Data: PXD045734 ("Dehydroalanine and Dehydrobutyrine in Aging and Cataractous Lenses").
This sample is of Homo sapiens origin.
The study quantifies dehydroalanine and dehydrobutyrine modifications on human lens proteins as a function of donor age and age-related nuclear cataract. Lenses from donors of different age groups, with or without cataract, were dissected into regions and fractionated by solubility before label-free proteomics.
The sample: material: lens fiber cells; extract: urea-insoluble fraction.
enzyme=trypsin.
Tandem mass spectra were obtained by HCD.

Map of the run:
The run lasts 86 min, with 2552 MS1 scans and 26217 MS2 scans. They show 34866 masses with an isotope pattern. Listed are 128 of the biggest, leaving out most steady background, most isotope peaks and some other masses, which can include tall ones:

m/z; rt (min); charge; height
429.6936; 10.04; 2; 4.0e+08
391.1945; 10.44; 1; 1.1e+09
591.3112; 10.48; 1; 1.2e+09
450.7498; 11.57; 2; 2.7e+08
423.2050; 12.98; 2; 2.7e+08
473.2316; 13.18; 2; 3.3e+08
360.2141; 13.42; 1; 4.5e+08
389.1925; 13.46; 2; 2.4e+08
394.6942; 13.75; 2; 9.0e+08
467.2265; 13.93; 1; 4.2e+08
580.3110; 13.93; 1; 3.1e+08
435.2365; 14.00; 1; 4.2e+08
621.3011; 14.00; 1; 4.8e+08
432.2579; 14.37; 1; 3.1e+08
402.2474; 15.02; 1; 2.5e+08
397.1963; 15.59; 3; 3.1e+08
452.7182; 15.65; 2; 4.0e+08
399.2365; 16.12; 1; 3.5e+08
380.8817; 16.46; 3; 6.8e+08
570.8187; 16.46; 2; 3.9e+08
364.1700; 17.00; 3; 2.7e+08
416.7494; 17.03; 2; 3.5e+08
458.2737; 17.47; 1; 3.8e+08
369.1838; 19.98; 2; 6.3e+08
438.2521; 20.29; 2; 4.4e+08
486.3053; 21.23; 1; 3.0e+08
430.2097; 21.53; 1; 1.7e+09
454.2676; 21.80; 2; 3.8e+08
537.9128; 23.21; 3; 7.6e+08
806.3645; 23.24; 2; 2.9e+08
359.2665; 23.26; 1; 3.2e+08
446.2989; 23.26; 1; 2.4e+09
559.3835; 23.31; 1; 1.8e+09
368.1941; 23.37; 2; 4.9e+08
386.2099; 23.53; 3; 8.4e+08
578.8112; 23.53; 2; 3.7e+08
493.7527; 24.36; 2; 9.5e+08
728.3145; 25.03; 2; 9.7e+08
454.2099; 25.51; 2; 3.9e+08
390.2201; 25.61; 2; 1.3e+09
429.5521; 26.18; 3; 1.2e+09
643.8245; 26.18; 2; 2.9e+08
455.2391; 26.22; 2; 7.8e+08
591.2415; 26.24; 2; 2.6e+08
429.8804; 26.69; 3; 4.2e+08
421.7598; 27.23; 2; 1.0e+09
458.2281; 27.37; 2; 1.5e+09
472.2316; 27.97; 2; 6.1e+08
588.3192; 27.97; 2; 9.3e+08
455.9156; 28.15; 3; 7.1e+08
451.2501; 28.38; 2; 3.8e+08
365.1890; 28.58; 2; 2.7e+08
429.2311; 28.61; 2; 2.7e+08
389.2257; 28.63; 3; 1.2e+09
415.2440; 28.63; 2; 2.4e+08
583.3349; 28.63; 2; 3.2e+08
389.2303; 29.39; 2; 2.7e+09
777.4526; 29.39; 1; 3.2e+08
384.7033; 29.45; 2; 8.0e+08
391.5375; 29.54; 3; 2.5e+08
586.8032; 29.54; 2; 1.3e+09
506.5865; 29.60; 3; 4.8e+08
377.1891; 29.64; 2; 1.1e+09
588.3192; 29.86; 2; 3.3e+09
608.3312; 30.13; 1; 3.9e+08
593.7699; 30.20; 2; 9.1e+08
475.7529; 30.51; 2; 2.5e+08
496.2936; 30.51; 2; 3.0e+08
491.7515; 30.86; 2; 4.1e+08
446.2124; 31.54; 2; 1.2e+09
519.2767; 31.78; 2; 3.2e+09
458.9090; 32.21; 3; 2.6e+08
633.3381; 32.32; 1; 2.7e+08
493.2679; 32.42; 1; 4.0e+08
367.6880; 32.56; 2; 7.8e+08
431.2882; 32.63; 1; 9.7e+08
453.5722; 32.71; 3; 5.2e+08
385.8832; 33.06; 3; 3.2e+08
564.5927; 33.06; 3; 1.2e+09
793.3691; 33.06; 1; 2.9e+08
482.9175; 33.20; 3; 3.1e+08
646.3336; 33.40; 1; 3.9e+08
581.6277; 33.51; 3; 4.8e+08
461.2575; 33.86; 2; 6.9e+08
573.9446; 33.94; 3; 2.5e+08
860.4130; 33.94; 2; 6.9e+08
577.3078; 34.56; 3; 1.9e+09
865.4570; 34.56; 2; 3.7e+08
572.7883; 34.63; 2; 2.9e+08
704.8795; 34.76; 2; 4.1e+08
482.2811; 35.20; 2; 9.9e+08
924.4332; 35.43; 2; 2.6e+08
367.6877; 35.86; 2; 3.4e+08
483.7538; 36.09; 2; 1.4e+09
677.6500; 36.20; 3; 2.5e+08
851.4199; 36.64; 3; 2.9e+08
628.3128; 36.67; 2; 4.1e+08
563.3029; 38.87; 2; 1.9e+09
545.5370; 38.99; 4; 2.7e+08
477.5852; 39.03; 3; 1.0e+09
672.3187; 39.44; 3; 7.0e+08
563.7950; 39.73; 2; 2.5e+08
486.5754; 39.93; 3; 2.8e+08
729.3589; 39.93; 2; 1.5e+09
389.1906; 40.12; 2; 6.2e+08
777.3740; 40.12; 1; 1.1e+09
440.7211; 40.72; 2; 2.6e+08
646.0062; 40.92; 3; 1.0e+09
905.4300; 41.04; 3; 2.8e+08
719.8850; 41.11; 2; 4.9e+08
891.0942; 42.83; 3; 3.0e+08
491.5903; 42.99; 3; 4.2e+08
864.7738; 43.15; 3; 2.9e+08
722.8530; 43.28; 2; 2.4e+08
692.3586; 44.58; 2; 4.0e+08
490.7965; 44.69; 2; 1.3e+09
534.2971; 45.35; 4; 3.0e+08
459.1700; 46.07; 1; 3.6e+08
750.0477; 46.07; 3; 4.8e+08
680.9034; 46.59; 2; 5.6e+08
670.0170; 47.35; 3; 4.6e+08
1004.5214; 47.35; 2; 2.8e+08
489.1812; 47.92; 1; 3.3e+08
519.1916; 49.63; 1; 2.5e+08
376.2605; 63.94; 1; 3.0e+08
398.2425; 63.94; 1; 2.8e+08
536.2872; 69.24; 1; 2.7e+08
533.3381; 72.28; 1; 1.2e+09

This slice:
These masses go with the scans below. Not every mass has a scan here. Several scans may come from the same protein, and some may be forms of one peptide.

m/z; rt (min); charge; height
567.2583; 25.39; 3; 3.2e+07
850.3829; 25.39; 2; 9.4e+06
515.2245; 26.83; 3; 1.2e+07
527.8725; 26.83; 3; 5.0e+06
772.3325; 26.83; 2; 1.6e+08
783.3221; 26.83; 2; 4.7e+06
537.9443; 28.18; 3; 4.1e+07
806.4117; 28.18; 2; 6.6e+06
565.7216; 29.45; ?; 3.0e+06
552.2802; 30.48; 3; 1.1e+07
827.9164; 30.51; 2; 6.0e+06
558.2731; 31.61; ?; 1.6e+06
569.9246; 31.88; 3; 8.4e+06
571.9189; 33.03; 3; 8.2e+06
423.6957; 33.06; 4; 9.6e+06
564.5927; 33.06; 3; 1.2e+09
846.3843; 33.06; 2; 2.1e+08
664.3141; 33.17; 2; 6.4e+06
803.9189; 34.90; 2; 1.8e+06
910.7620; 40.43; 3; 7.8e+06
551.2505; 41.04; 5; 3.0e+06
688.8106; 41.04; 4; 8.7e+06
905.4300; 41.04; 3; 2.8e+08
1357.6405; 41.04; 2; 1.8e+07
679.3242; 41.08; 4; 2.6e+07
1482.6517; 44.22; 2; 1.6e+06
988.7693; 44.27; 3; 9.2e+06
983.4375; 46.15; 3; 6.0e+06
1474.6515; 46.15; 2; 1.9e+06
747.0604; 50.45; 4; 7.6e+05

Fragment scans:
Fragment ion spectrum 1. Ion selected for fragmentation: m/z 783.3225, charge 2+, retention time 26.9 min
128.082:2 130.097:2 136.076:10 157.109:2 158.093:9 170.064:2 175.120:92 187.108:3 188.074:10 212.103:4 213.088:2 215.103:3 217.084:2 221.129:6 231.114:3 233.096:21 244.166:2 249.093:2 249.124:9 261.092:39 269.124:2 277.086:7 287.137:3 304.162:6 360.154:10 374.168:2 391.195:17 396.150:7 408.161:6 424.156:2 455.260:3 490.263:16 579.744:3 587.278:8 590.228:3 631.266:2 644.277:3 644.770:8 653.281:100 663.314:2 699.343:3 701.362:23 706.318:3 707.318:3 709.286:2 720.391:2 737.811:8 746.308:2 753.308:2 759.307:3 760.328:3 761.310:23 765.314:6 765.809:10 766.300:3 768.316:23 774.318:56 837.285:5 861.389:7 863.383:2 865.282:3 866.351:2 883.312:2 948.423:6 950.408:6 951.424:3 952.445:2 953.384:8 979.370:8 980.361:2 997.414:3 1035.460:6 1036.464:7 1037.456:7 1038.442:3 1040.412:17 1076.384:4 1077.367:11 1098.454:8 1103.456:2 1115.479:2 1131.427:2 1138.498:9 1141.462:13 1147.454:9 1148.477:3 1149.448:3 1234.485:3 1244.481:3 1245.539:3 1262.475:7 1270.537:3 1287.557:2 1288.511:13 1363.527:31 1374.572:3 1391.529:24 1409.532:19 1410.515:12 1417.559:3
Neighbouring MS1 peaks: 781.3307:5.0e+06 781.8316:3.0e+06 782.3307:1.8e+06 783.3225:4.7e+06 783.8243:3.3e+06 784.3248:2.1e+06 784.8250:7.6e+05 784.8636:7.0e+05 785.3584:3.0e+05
Fragment ions: no ion series assigned
Top hit: unassigned

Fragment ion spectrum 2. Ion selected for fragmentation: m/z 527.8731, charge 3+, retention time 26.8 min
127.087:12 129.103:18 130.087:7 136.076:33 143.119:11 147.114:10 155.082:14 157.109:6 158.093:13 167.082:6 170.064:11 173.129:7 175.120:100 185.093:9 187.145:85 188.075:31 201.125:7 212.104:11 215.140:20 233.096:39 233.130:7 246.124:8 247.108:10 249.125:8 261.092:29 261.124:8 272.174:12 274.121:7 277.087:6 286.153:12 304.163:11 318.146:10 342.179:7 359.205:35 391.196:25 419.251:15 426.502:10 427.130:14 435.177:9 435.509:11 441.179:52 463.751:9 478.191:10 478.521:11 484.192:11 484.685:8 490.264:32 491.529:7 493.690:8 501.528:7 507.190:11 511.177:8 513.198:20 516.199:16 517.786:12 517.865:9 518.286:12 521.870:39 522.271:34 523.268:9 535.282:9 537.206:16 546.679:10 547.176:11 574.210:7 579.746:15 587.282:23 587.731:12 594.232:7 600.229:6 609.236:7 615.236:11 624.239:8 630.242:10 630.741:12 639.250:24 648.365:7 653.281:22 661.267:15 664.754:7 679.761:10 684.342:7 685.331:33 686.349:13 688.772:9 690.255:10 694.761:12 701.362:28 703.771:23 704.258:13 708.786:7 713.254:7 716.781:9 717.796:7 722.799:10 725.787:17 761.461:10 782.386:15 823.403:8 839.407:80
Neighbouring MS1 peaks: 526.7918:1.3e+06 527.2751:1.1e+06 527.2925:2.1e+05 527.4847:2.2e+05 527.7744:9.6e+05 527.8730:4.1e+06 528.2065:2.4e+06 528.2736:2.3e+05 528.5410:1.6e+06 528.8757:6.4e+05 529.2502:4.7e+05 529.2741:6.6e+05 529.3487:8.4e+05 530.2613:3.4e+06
Fragment ions: no ion series assigned
Top hit: no confident match

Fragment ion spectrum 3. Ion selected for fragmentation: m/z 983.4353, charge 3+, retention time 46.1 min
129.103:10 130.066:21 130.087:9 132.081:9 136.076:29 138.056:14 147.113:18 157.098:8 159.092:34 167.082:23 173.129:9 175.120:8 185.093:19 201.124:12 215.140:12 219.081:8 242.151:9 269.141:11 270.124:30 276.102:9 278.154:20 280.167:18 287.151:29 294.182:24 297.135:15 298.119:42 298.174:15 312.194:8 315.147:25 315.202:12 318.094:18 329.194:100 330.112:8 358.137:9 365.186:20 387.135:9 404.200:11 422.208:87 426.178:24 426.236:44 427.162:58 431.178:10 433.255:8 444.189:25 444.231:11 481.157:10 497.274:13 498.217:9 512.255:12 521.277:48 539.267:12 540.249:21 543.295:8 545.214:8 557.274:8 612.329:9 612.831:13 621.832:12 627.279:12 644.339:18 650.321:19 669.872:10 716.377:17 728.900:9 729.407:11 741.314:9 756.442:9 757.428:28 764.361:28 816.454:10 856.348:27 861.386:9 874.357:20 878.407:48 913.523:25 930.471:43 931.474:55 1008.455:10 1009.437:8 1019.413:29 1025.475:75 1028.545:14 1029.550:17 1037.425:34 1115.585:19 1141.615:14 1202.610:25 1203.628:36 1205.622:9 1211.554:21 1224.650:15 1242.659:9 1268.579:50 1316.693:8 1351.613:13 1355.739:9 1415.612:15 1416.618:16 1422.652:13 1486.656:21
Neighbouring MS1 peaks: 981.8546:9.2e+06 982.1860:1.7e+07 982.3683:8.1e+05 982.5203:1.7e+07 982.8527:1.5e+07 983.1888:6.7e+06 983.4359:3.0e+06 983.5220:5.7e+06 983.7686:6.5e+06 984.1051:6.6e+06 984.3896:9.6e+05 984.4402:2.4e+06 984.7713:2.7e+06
Fragment ions:
147.113,y1
278.154,y2
365.186,y3
422.208,y4
521.277,y5
650.321,y6
764.361,y7
878.407,y8
1025.475,y9
1211.554,y10
1268.579,y11
1415.612,y12
1486.656,y13
315.147,b2
444.189,b3
557.274,b4
874.357,b7
1037.425,b8
129.103,y1-H2O
130.087,y1-NH3
404.200,y4-H2O
861.386,y8-NH3
1008.455,y9-NH3
1351.613,y12-CH4SO
1422.652,y13-CH4SO
297.135,b2-H2O
298.119,b2-NH3
426.178,b3-H2O
427.162,b3-NH3
539.267,b4-H2O
540.249,b4-NH3
627.279,b5-NH3
856.348,b7-H2O
1019.413,b8-H2O
287.151,a2
157.098,internal VG
167.082,internal PS-H2O
173.129,internal IS-CO
185.093,internal PS
201.124,internal IS
219.081,internal AM(+15.99)
242.151,internal LQ
276.102,internal AM(+15.99)G
318.094,internal SDD
358.137,internal NNE
426.236,internal PSLQ
431.178,internal ISDD
481.157,internal SDDY
497.274,internal PSLQA
136.076,imm(Y)
159.092,imm(W)
1416.618,y12 isotope
Top hit: QWEISDDYPSLQAM(+15.99)GWFNNEVGSMK (99%)
Likely co-fragmented peptide: YRIPADVDPLTITSSLSSDGVLTVNGPR (3+), giving y1 175.120, y3 329.194, b3 433.255, b6 716.377, y7 756.442, b8 930.471

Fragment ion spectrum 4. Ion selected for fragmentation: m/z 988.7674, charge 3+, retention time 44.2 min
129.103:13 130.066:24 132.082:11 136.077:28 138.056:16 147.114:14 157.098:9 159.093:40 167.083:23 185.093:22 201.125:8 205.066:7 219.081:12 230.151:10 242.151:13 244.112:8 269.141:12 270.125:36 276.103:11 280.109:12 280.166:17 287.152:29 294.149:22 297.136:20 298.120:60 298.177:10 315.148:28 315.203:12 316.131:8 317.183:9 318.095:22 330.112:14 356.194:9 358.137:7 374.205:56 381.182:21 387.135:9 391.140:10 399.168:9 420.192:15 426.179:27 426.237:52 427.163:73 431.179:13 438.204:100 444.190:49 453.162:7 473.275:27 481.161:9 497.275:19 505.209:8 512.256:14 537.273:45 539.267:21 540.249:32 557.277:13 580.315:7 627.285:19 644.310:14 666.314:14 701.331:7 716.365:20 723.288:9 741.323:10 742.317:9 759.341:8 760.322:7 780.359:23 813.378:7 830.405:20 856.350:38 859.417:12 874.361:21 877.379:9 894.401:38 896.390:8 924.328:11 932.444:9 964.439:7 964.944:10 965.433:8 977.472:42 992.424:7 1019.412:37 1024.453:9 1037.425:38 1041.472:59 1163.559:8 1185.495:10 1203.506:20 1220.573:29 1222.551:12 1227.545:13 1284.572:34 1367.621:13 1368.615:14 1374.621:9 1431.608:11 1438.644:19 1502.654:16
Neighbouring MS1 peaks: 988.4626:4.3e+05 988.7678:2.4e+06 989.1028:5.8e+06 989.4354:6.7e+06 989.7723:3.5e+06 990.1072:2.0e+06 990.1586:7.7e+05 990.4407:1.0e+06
Relative to scan 3, this peptide measures about 16.00 Da heavier. Shared peaks include scan 3's b2, b3, b4, b7, b8 and y1. Shifted by that mass: that scan's y2 to 294.149, y3 to 381.182, y4 to 438.204, y5 to 537.273, y6 to 666.314.
Fragment ions:
147.114,y1
294.149,y2
381.182,y3
438.204,y4
537.273,y5
269.141,y5++
666.314,y6
780.359,y7
894.401,y8
1041.472,y9
1227.545,y10
1284.572,y11
1431.608,y12
1502.654,y13
964.439,y17++
315.148,b2
444.190,b3
557.277,b4
644.310,b5
759.341,b6
874.361,b7
1037.425,b8
129.103,y1-H2O
230.151,y2-CH4SO
317.183,y3-CH4SO
374.205,y4-CH4SO
420.192,y4-H2O
473.275,y5-CH4SO
716.365,y7-CH4SO
830.405,y8-CH4SO
877.379,y8-NH3
977.472,y9-CH4SO
1024.453,y9-NH3
1163.559,y10-CH4SO
1220.573,y11-CH4SO
1438.644,y13-CH4SO
932.444,y17-CH4SO++
297.136,b2-H2O
298.120,b2-NH3
426.179,b3-H2O
427.163,b3-NH3
539.267,b4-H2O
540.249,b4-NH3
627.285,b5-NH3
741.323,b6-H2O
856.350,b7-H2O
1019.412,b8-H2O
1203.506,b10-H2O
287.152,a2
157.098,internal VG
167.083,internal PS-H2O
185.093,internal PS
201.125,internal IS
205.066,internal M(+15.99)G
219.081,internal AM(+15.99)
242.151,internal LQ
276.103,internal AM(+15.99)G
280.166,internal PSL-H2O
298.177,internal PSL
316.131,internal WE
318.095,internal SDD
358.137,internal NNE
426.237,internal PSLQ
431.179,internal ISDD
481.161,internal SDDY
497.275,internal PSLQA
505.209,internal FNNE
136.077,imm(Y)
159.093,imm(W)
964.944,y17++ isotope
Top hit: QWEISDDYPSLQAM(+15.99)GWFNNEVGSM(+15.99)K (99%)

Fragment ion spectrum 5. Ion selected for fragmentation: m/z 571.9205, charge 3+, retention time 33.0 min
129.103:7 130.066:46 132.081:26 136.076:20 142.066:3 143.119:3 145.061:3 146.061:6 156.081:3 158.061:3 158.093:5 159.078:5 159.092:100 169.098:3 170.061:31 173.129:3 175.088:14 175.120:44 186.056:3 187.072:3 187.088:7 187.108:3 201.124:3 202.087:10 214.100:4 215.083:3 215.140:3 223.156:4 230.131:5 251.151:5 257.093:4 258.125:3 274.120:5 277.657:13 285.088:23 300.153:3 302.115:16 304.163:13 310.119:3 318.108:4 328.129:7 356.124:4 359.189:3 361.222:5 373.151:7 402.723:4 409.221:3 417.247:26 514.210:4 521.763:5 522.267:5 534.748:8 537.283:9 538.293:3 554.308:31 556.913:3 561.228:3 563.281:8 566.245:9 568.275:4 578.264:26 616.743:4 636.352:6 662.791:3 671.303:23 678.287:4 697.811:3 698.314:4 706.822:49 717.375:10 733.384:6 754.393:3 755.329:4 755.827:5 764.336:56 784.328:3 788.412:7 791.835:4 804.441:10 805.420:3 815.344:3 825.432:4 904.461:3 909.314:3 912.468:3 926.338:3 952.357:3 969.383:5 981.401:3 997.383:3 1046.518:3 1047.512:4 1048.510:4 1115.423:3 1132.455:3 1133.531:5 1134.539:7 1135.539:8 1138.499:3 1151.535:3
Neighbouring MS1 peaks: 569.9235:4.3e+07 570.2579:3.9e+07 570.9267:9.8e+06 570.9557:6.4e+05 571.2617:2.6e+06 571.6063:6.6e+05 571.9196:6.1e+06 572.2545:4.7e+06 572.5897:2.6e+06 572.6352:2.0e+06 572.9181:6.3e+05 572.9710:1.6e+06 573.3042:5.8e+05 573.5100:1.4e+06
Fragment ions: no ion series assigned
Top hit: no confident match

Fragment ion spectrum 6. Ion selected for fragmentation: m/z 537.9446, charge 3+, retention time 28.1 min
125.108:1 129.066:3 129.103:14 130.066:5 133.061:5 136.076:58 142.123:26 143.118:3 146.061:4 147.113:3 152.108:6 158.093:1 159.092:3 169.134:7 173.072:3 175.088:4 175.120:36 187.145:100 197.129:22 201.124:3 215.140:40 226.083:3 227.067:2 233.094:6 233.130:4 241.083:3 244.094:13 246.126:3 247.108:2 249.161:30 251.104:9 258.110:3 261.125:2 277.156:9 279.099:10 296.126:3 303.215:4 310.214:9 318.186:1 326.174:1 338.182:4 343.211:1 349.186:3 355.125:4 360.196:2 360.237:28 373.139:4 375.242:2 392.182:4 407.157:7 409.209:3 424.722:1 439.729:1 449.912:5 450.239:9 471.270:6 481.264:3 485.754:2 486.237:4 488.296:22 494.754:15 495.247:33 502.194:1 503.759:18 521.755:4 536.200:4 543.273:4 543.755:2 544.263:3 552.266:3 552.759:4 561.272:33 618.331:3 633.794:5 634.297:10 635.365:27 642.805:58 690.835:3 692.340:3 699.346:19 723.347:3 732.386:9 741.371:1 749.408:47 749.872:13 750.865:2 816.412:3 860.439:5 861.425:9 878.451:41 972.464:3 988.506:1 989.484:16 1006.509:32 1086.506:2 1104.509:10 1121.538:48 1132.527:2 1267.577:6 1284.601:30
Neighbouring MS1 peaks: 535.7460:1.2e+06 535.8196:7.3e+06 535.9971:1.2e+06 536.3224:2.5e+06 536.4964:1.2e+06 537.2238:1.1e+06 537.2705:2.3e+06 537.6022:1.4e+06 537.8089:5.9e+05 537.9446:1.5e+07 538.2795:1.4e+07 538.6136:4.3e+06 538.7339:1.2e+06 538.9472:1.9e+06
Fragment ions:
175.120,y1
303.215,y2
360.237,y3
488.296,y4
635.365,y5
318.186,y5++
749.408,y6
878.451,y7
439.729,y7++
1006.509,y8
503.759,y8++
1121.538,y9
561.272,y9++
1284.601,y10
642.805,y10++
699.346,y11++
749.872,y12++
215.140,b2
158.093,y1-NH3
343.211,y3-NH3
471.270,y4-NH3
732.386,y6-NH3
860.439,y7-H2O
861.425,y7-NH3
988.506,y8-H2O
989.484,y8-NH3
494.754,y8-H2O++
495.247,y8-NH3++
1104.509,y9-NH3
552.266,y9-H2O++
552.759,y9-NH3++
1267.577,y10-NH3
633.794,y10-H2O++
634.297,y10-NH3++
690.835,y11-NH3++
197.129,b2-H2O
310.214,b3-H2O
187.145,a2
244.094,internal DQ
249.161,internal IY-CO
251.104,internal YD-CO
258.110,internal QE
277.156,internal IY
279.099,internal YD
355.125,internal DQE-H2O
373.139,internal DQE
392.182,internal IYD
407.157,internal YDQ
536.200,internal YDQE
136.076,imm(Y)
Top hit: ITIYDQENFQGKR (99%)

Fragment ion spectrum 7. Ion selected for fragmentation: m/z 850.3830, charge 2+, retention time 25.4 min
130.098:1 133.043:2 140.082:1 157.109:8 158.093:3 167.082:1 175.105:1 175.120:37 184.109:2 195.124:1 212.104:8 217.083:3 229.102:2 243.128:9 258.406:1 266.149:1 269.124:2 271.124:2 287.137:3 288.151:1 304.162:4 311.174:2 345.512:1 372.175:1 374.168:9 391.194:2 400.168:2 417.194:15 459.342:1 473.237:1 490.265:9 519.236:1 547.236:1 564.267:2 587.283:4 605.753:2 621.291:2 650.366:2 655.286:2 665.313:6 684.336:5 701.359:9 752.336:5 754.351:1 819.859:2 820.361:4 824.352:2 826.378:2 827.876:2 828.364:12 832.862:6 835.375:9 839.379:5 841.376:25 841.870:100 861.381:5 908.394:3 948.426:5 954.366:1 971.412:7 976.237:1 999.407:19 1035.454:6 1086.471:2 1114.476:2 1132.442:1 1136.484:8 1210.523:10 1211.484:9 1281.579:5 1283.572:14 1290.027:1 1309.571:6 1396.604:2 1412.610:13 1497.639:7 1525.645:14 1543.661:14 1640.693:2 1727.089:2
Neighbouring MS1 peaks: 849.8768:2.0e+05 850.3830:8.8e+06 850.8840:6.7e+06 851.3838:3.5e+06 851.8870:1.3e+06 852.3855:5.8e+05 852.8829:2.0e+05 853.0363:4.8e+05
Fragment ions:
175.120,y1
304.162,y2
391.194,y3
490.265,y4
701.359,y6
861.381,y7
948.426,y8
1035.454,y9
1136.484,y10
1283.572,y11
1412.610,y12
1543.661,y13
288.151,b2
417.194,b3
564.267,b4
665.313,b5
752.336,b6
839.379,b7
999.407,b8
605.753,b10++
1309.571,b11
655.286,b11++
1396.604,b12
1525.645,b13
157.109,y1-H2O
158.093,y1-NH3
287.137,y2-NH3
374.168,y3-NH3
473.237,y4-NH3
587.283,y5-NH3
684.336,y6-NH3
271.124,b2-NH3
400.168,b3-NH3
547.236,b4-NH3
971.412,a8
1281.579,a11
841.376,prec-H2O++
841.870,prec-NH3++
184.109,internal PN-CO
212.104,internal PN
217.083,internal SE
311.174,internal PNV
133.043,imm(C(cam))
Top hit: RMEFTSSC(+57.02)PNVSER (99%)

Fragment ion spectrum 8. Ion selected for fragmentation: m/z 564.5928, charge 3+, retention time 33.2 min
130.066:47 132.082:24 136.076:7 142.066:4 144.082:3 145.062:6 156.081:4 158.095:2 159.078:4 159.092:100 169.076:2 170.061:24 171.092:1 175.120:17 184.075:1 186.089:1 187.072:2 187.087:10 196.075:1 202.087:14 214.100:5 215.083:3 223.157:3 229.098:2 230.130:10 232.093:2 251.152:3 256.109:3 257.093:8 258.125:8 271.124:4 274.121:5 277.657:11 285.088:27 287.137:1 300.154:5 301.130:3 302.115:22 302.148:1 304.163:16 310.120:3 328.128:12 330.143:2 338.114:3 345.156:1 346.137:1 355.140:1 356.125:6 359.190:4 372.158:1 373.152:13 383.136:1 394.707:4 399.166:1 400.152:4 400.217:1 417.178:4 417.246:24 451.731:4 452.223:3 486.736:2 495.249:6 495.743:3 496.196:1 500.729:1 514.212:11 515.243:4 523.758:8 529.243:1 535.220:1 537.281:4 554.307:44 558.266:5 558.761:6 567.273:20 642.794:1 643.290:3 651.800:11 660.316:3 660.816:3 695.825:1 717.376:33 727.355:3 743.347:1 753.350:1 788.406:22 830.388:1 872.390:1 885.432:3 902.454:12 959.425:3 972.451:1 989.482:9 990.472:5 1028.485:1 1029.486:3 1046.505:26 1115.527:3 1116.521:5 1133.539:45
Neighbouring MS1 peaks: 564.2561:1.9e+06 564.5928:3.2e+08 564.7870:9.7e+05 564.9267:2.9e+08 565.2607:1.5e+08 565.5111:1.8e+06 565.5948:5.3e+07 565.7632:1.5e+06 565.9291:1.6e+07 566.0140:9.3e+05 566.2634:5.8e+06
Fragment ions:
175.120,y1
304.163,y2
417.246,y3
554.307,y4
277.657,y4++
717.376,y5
359.190,y5++
788.406,y6
394.707,y6++
902.454,y7
451.731,y7++
989.482,y8
495.249,y8++
1046.505,y9
523.758,y9++
1133.539,y10
567.273,y10++
660.316,y11++
695.825,y12++
753.350,y13++
302.115,b2
373.152,b3
158.095,y1-NH3
287.137,y2-NH3
400.217,y3-NH3
537.281,y4-NH3
885.432,y7-NH3
972.451,y8-NH3
486.736,y8-NH3++
1028.485,y9-H2O
1029.486,y9-NH3
515.243,y9-NH3++
1115.527,y10-H2O
1116.521,y10-NH3
558.266,y10-H2O++
558.761,y10-NH3++
651.800,y11-NH3++
355.140,b3-H2O
274.121,a2
345.156,a3
145.062,internal SG
159.078,internal DA-CO
186.089,internal NA
187.072,internal DA
223.157,internal HI-CO
230.130,internal AW-CO
232.093,internal SGS
251.152,internal HI
258.125,internal AW
301.130,internal YH
330.143,internal GSNA
346.137,internal SGSN
136.076,imm(Y)
159.092,imm(W)
660.816,y11++ isotope
Top hit: WDAWSGSNAYHIER (99%)

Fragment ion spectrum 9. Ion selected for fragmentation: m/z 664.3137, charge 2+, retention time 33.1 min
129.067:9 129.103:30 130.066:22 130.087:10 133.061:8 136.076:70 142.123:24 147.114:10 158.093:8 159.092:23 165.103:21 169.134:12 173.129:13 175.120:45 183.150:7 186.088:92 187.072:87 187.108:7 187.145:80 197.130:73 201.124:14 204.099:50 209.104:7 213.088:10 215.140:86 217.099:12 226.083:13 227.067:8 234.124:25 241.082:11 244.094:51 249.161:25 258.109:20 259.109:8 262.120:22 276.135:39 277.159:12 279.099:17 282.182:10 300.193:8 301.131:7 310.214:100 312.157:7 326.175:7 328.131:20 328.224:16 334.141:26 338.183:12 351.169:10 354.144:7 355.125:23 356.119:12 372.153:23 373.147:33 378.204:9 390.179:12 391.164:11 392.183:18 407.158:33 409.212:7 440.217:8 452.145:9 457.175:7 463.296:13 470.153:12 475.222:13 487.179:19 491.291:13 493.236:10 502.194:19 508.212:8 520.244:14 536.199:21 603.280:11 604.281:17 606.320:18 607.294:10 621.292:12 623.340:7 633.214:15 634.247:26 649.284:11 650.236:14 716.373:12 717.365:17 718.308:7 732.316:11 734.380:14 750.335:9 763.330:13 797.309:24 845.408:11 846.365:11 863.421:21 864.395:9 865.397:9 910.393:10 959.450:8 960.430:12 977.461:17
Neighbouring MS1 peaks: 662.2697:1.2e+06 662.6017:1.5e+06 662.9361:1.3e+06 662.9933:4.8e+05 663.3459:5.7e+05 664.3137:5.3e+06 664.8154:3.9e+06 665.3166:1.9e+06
Relative to scan 6, this peptide measures about 284.20 Da lighter. The peaks in common include that scan's b2. Shifted by that mass: scan 6's y4 to 204.099 (y2 here), y5 to 351.169 (y3 here).
Fragment ions:
204.099,y2
351.169,y3
215.140,b2
328.224,b3
491.291,b4
606.320,b5
734.380,b6
863.421,b7
977.461,b8
186.088,y2-H2O
187.072,y2-NH3
334.141,y3-NH3
197.130,b2-H2O
310.214,b3-H2O
716.373,b6-H2O
845.408,b7-H2O
959.450,b8-H2O
960.430,b8-NH3
187.145,a2
463.296,a4
354.144,internal QEN-H2O
372.153,internal QEN
378.204,internal TIY
390.179,internal NFQ
391.164,internal ENF
392.183,internal IYD
407.158,internal YDQ
487.179,internal DQEN
493.236,internal TIYD
520.244,internal IYDQ
536.199,internal YDQE
136.076,imm(Y)
Top hit: ITIYDQENFQG (99%)

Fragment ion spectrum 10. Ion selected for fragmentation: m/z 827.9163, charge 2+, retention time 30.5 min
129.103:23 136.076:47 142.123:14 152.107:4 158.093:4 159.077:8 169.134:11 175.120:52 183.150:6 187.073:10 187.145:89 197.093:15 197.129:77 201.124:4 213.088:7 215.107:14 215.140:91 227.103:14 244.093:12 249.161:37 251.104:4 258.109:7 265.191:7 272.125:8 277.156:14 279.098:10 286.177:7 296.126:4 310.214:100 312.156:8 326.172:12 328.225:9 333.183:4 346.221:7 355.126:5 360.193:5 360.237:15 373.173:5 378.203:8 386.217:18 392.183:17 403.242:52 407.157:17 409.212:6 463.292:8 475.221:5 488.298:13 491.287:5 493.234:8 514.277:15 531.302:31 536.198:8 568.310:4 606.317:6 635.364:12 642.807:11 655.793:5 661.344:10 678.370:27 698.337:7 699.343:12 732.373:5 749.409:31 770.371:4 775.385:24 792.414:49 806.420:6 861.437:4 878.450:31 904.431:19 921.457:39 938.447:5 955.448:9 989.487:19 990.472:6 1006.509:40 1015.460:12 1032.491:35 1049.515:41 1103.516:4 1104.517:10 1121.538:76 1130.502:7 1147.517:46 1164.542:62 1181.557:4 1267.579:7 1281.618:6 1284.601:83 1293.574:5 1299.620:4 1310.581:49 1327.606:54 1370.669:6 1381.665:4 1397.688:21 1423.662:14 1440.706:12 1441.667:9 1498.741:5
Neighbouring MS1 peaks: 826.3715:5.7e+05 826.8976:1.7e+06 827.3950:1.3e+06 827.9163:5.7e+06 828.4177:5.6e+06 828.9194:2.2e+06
Compared with scan 6, the neutral mass is about 43.01 Da heavier. Shared peaks include that scan's b2 and y1. Shifted by that mass: scan 6's y2 to 346.221, y3 to 403.242, y4 to 531.302, y5 to 678.370, y6 to 792.414.
Fragment ions:
175.120,y1
346.221,y2
403.242,y3
531.302,y4
678.370,y5
792.414,y6
921.457,y7
1049.515,y8
1164.542,y9
1327.606,y10
215.140,b2
328.225,b3
491.287,b4
606.317,b5
158.093,y1-NH3
386.217,y3-NH3
514.277,y4-NH3
661.344,y5-NH3
775.385,y6-NH3
904.431,y7-NH3
1032.491,y8-NH3
1147.517,y9-NH3
1310.581,y10-NH3
655.793,y10-NH3++
1423.662,y11-NH3
197.129,b2-H2O
310.214,b3-H2O
187.145,a2
463.292,a4
244.093,internal DQ
249.161,internal IY-CO
251.104,internal YD-CO
258.109,internal QE
277.156,internal IY
279.098,internal YD
360.193,internal TIY-H2O
378.203,internal TIY
392.183,internal IYD
407.157,internal YDQ
493.234,internal TIYD
536.198,internal YDQE
136.076,imm(Y)
Top hit: ITIYDQENFQGK(+43.01)R (90%)

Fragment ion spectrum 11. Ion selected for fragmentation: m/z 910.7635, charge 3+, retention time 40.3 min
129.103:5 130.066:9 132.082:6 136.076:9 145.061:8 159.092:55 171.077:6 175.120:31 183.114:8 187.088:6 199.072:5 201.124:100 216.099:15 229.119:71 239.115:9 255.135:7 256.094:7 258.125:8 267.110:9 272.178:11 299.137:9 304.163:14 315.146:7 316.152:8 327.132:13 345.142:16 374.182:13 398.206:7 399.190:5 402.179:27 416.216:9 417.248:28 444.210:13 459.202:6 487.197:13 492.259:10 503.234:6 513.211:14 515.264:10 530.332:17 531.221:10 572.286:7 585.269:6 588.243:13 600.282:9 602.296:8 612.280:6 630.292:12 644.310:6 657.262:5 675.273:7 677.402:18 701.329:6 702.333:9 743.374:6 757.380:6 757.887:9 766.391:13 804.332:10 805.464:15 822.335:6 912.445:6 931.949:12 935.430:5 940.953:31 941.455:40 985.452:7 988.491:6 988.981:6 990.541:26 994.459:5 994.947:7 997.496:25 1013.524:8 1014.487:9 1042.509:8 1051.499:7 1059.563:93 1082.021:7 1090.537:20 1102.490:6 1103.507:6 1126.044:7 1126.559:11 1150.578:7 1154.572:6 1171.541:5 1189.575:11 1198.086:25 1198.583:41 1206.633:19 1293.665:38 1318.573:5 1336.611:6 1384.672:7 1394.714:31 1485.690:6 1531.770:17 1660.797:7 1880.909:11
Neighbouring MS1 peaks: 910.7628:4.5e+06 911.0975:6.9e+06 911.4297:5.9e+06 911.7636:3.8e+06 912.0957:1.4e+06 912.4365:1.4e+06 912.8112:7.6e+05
Fragment ions:
175.120,y1
304.163,y2
417.248,y3
530.332,y4
677.402,y5
805.464,y6
990.541,y8
1150.578,y9
1384.672,y11
994.459,y16++
229.119,b2
316.152,b3
444.210,b5
630.292,b6
743.374,b7
985.452,y16-H2O++
612.280,b6-H2O
201.124,a2
416.216,a5
602.296,a6
216.099,internal SGA
315.146,internal GAW
345.142,internal ESGA
402.179,internal SGAW
136.076,imm(Y)
159.092,imm(W)
Top hit: VESGAWIGYEH(+15.99)TSFC(+57.02)GQQFILER (70%)

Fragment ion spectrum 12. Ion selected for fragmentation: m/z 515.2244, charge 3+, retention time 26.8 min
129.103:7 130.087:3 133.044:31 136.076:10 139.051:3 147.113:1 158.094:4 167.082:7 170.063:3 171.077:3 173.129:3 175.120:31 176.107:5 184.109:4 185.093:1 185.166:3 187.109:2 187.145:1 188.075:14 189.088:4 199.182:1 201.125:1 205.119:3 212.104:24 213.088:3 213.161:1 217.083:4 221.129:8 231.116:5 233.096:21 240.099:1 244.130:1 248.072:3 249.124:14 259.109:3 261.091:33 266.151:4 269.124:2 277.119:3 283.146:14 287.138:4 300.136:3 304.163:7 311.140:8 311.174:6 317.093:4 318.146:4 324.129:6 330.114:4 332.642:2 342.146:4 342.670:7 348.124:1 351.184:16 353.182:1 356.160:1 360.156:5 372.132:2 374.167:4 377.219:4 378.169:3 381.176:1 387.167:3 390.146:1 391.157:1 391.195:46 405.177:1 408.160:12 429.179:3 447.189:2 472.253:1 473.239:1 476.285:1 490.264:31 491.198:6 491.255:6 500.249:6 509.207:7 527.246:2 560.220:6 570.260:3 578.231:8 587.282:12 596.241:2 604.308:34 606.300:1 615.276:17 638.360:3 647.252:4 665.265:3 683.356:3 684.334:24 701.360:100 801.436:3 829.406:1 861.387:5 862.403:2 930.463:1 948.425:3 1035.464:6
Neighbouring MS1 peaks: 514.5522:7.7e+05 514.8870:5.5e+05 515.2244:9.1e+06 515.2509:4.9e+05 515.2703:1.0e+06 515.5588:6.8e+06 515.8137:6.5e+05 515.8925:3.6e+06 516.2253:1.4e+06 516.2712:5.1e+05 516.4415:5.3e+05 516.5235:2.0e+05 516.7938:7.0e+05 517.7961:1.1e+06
Relative to scan 7, this peptide measures about 156.10 Da lighter. The peaks in common include that scan's y1, y2, y3, y4, y6, y7, y8 and y9. Moved by the same mass: that scan's b3 to 261.091 (b2 here), b4 to 408.160 (b3 here), b5 to 509.207 (b4 here), b6 to 596.241 (b5 here).
Fragment ions:
175.120,y1
304.163,y2
391.195,y3
490.264,y4
604.308,y5
701.360,y6
351.184,y6++
861.387,y7
948.425,y8
1035.464,y9
261.091,b2
408.160,b3
509.207,b4
596.241,b5
158.094,y1-NH3
287.138,y2-NH3
374.167,y3-NH3
472.253,y4-H2O
473.239,y4-NH3
587.282,y5-NH3
683.356,y6-H2O
684.334,y6-NH3
342.670,y6-NH3++
390.146,b3-H2O
491.198,b4-H2O
578.231,b5-H2O
665.265,b6-H2O
233.096,a2
171.077,internal TS-H2O
184.109,internal PN-CO
187.109,internal VS
189.088,internal TS
212.104,internal PN
217.083,internal SE
221.129,internal FT-CO
231.116,internal FT-H2O
248.072,internal SC(+57.02)
249.124,internal FT
259.109,internal EF-H2O
277.119,internal EF
311.174,internal PNV
360.156,internal EFT-H2O
372.132,internal C(+57.02)PN
378.169,internal EFT
527.246,internal PNVSE
133.044,imm(C(cam))
Top hit: MEFTSSC(+57.02)PNVSER (99%)

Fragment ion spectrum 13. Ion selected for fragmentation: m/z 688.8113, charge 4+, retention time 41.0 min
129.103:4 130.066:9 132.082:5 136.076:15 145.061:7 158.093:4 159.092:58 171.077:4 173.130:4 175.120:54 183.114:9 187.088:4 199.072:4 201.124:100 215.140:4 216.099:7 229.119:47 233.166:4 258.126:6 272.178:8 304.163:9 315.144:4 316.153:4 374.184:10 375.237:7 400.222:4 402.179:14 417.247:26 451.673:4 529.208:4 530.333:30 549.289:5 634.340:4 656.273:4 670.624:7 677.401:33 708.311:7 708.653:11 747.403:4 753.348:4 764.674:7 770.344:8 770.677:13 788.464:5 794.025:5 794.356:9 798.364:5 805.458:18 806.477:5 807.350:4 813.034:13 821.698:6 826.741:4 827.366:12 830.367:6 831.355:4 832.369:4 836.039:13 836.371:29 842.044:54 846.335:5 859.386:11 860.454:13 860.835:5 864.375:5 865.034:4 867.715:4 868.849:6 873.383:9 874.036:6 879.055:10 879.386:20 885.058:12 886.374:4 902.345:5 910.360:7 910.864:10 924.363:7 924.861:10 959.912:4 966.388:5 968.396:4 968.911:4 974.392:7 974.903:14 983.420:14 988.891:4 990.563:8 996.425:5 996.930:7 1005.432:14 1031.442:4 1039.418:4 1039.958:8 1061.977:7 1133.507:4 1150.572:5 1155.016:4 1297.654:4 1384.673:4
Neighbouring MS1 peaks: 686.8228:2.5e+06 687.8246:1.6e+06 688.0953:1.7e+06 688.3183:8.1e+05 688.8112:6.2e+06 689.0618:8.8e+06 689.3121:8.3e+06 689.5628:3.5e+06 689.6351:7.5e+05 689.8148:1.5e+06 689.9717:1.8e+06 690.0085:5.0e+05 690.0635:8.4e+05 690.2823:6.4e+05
Fragment ions:
175.120,y1
304.163,y2
417.247,y3
530.333,y4
677.401,y5
805.458,y6
1150.572,y9
1384.673,y11
1005.432,y16++
670.624,y16+++
1061.977,y17++
1155.016,y18++
770.344,y18+++
794.025,y19+++
813.034,y20+++
842.044,y21+++
885.058,y22+++
229.119,b2
316.153,b3
910.360,b16++
974.392,b17++
158.093,y1-NH3
400.222,y3-NH3
996.425,y16-H2O++
201.124,a2
145.061,internal SG
216.099,internal SGA
258.126,internal AW
402.179,internal SGAW
136.076,imm(Y)
159.092,imm(W)
770.677,y18+++ isotope
794.356,y19+++ isotope
910.864,b16++ isotope
996.930,y16-H2O++ isotope
Top hit: VESGAWIGYEHTSFC(+57.02)GQQFILER + a calcium ion in place of two protons (+37.947 Da) (site open) (90%)

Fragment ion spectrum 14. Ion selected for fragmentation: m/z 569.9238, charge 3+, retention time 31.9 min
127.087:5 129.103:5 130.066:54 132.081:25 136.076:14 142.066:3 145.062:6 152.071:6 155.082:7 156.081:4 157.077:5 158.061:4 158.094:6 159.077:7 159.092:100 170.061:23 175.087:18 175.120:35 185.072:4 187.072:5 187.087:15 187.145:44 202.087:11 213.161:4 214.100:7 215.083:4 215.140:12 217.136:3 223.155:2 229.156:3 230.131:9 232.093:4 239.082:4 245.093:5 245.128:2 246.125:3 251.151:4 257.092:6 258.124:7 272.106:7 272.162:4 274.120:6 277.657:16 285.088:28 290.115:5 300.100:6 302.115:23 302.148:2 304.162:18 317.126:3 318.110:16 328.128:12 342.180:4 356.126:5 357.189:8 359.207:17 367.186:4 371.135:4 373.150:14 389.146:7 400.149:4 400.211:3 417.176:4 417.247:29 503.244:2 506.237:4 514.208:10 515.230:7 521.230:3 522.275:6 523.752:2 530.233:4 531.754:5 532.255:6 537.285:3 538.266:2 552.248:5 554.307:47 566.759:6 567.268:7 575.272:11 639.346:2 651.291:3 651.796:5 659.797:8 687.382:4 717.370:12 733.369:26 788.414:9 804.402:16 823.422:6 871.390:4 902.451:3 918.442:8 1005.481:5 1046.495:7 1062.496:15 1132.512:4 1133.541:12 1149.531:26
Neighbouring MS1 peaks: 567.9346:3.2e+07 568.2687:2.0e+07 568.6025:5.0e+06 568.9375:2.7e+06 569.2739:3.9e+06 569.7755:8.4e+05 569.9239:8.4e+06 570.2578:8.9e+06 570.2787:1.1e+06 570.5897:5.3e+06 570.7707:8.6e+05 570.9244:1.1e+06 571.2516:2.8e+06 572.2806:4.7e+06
Fragment ions: no ion series assigned
Top hit: no reliable match

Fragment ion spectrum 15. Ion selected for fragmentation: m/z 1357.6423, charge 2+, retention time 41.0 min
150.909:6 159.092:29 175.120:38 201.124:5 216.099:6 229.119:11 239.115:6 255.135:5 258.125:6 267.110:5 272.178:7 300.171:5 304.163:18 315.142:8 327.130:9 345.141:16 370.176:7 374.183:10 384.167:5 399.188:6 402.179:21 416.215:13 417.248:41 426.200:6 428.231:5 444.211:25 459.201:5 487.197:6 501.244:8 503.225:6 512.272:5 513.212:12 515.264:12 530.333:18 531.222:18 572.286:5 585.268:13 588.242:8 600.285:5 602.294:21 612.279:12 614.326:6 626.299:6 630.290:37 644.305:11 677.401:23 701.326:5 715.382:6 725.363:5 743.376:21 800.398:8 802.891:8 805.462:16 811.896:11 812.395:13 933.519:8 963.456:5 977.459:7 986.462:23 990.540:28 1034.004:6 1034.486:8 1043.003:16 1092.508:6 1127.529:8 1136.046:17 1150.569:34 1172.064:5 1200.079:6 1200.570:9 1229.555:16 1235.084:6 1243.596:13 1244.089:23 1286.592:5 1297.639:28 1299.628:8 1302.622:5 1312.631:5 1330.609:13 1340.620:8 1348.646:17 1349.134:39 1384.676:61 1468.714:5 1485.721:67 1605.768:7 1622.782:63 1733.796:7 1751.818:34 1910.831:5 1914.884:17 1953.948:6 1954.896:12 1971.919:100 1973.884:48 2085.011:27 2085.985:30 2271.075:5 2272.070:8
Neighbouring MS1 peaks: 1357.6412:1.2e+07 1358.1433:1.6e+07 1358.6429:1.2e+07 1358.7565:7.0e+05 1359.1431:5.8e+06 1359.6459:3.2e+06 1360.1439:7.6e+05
Relative to scan 13, the neutral mass is about 37.95 Da lighter. Recurring here: that scan's y1, y2, y3, y4, y5, y6, y9 and y11. Moved by the same mass, divided by the ion's charge: that scan's y16++ to 986.462, y17++ to 1043.003, y18++ to 1136.046.
Fragment ions:
175.120,y1
304.163,y2
417.248,y3
530.333,y4
677.401,y5
805.462,y6
933.519,y7
990.540,y8
1150.569,y9
1297.639,y10
1384.676,y11
1485.721,y12
1622.782,y13
811.896,y13++
1751.818,y14
1914.884,y15
1971.919,y16
986.462,y16++
2085.011,y17
1043.003,y17++
2271.075,y18
1136.046,y18++
1200.079,y20++
1243.596,y21++
229.119,b2
444.211,b5
630.290,b6
743.376,b7
800.398,b8
963.456,b9
1092.508,b10
1229.555,b11
1330.609,b12
1605.768,y13-NH3
802.891,y13-H2O++
1954.896,y16-NH3
977.459,y16-H2O++
1034.004,y17-H2O++
1034.486,y17-NH3++
1127.529,y18-NH3++
1235.084,y21-NH3++
426.200,b5-H2O
612.279,b6-H2O
725.363,b7-H2O
201.124,a2
416.215,a5
602.294,a6
715.382,a7
1302.622,a12
1348.646,prec-H2O++
1349.134,prec-NH3++
216.099,internal SGA
239.115,internal HT
258.125,internal AW
267.110,internal EH
272.178,internal WI-CO
300.171,internal WI
345.141,internal ESGA
402.179,internal SGAW
428.231,internal GAWI
487.197,internal GYEH
531.222,internal YEHT
159.092,imm(W)
812.395,y13++ isotope
1244.089,y21++ isotope
2272.070,y18 isotope
Top hit: VESGAWIGYEHTSFC(+57.02)GQQFILER (99%)

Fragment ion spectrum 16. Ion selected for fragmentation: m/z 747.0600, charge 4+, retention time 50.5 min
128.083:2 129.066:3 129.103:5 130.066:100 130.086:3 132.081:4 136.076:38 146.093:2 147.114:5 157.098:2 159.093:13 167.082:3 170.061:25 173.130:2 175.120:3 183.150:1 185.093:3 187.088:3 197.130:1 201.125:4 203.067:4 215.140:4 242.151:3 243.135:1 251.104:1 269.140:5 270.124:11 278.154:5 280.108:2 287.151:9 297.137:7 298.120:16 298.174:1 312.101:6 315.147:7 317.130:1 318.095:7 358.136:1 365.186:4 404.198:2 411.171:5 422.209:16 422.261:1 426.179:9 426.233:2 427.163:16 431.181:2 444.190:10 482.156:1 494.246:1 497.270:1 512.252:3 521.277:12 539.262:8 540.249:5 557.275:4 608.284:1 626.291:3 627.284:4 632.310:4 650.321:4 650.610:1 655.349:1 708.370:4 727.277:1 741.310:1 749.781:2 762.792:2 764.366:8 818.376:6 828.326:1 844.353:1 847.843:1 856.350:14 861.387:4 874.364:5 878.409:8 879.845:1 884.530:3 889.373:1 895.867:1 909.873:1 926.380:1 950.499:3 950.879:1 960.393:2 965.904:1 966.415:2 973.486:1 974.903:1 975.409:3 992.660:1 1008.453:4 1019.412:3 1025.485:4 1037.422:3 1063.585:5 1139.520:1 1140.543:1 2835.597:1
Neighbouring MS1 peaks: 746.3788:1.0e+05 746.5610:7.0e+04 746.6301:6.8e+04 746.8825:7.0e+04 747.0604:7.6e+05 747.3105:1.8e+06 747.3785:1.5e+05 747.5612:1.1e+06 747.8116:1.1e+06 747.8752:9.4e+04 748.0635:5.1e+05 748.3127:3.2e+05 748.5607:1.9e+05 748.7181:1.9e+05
Fragment ions: no ion series assigned
Top hit: unidentified

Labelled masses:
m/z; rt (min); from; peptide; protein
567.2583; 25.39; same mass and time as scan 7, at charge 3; RMEFTSSC(+57.02)PNVSER; CRYBA1
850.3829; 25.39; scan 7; RMEFTSSC(+57.02)PNVSER; CRYBA1
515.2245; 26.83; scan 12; MEFTSSC(+57.02)PNVSER; CRYBA1
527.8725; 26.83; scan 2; unknown; -
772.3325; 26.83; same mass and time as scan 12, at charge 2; MEFTSSC(+57.02)PNVSER; CRYBA1
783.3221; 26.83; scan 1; unknown; -
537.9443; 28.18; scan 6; ITIYDQENFQGKR; CRYBA1
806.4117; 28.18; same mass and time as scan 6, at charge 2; ITIYDQENFQGKR; CRYBA1
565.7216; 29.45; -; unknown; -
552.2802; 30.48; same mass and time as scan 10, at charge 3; ITIYDQENFQGK(+43.01)R; CRYBA1
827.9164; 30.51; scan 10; ITIYDQENFQGK(+43.01)R; CRYBA1
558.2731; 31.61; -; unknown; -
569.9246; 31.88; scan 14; unknown; -
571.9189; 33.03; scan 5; unknown; -
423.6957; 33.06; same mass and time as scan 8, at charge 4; WDAWSGSNAYHIER; CRYBA1
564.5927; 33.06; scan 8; WDAWSGSNAYHIER; CRYBA1
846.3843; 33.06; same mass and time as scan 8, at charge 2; WDAWSGSNAYHIER; CRYBA1
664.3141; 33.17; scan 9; ITIYDQENFQG; CRYBA1
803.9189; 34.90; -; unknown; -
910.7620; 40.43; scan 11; VESGAWIGYEH(+15.99)TSFC(+57.02)GQQFILER (uncertain); CRYBA1, if the peptide is right
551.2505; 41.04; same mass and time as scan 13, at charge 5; VESGAWIGYEHTSFC(+57.02)GQQFILER + a calcium ion in place of two protons (+37.947 Da) (site open); CRYBA1
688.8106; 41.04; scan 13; VESGAWIGYEHTSFC(+57.02)GQQFILER, carrying a calcium ion in place of two protons (+37.947 Da) at an undetermined site; CRYBA1
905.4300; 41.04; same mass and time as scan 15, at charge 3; VESGAWIGYEHTSFC(+57.02)GQQFILER; CRYBA1
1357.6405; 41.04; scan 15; VESGAWIGYEHTSFC(+57.02)GQQFILER; CRYBA1
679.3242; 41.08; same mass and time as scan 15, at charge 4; VESGAWIGYEHTSFC(+57.02)GQQFILER; CRYBA1
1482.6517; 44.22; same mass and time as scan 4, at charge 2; QWEISDDYPSLQAM(+15.99)GWFNNEVGSM(+15.99)K; CRYBA1
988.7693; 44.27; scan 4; QWEISDDYPSLQAM(+15.99)GWFNNEVGSM(+15.99)K; CRYBA1
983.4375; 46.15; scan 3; QWEISDDYPSLQAM(+15.99)GWFNNEVGSMK; CRYBA1
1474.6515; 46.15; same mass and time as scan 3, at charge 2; QWEISDDYPSLQAM(+15.99)GWFNNEVGSMK; CRYBA1
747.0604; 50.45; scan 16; unknown; -

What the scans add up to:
- Scans 3, 4, 6, 7, 8, 9, 10, 12, 13 and 15: 7 peptides of Beta-crystallin A3 (CRYBA1, P05813). These scans cover residues 33-58, 68-90, 96-109 and 138-162 of its 215 residues. Scan 11 may belong here too.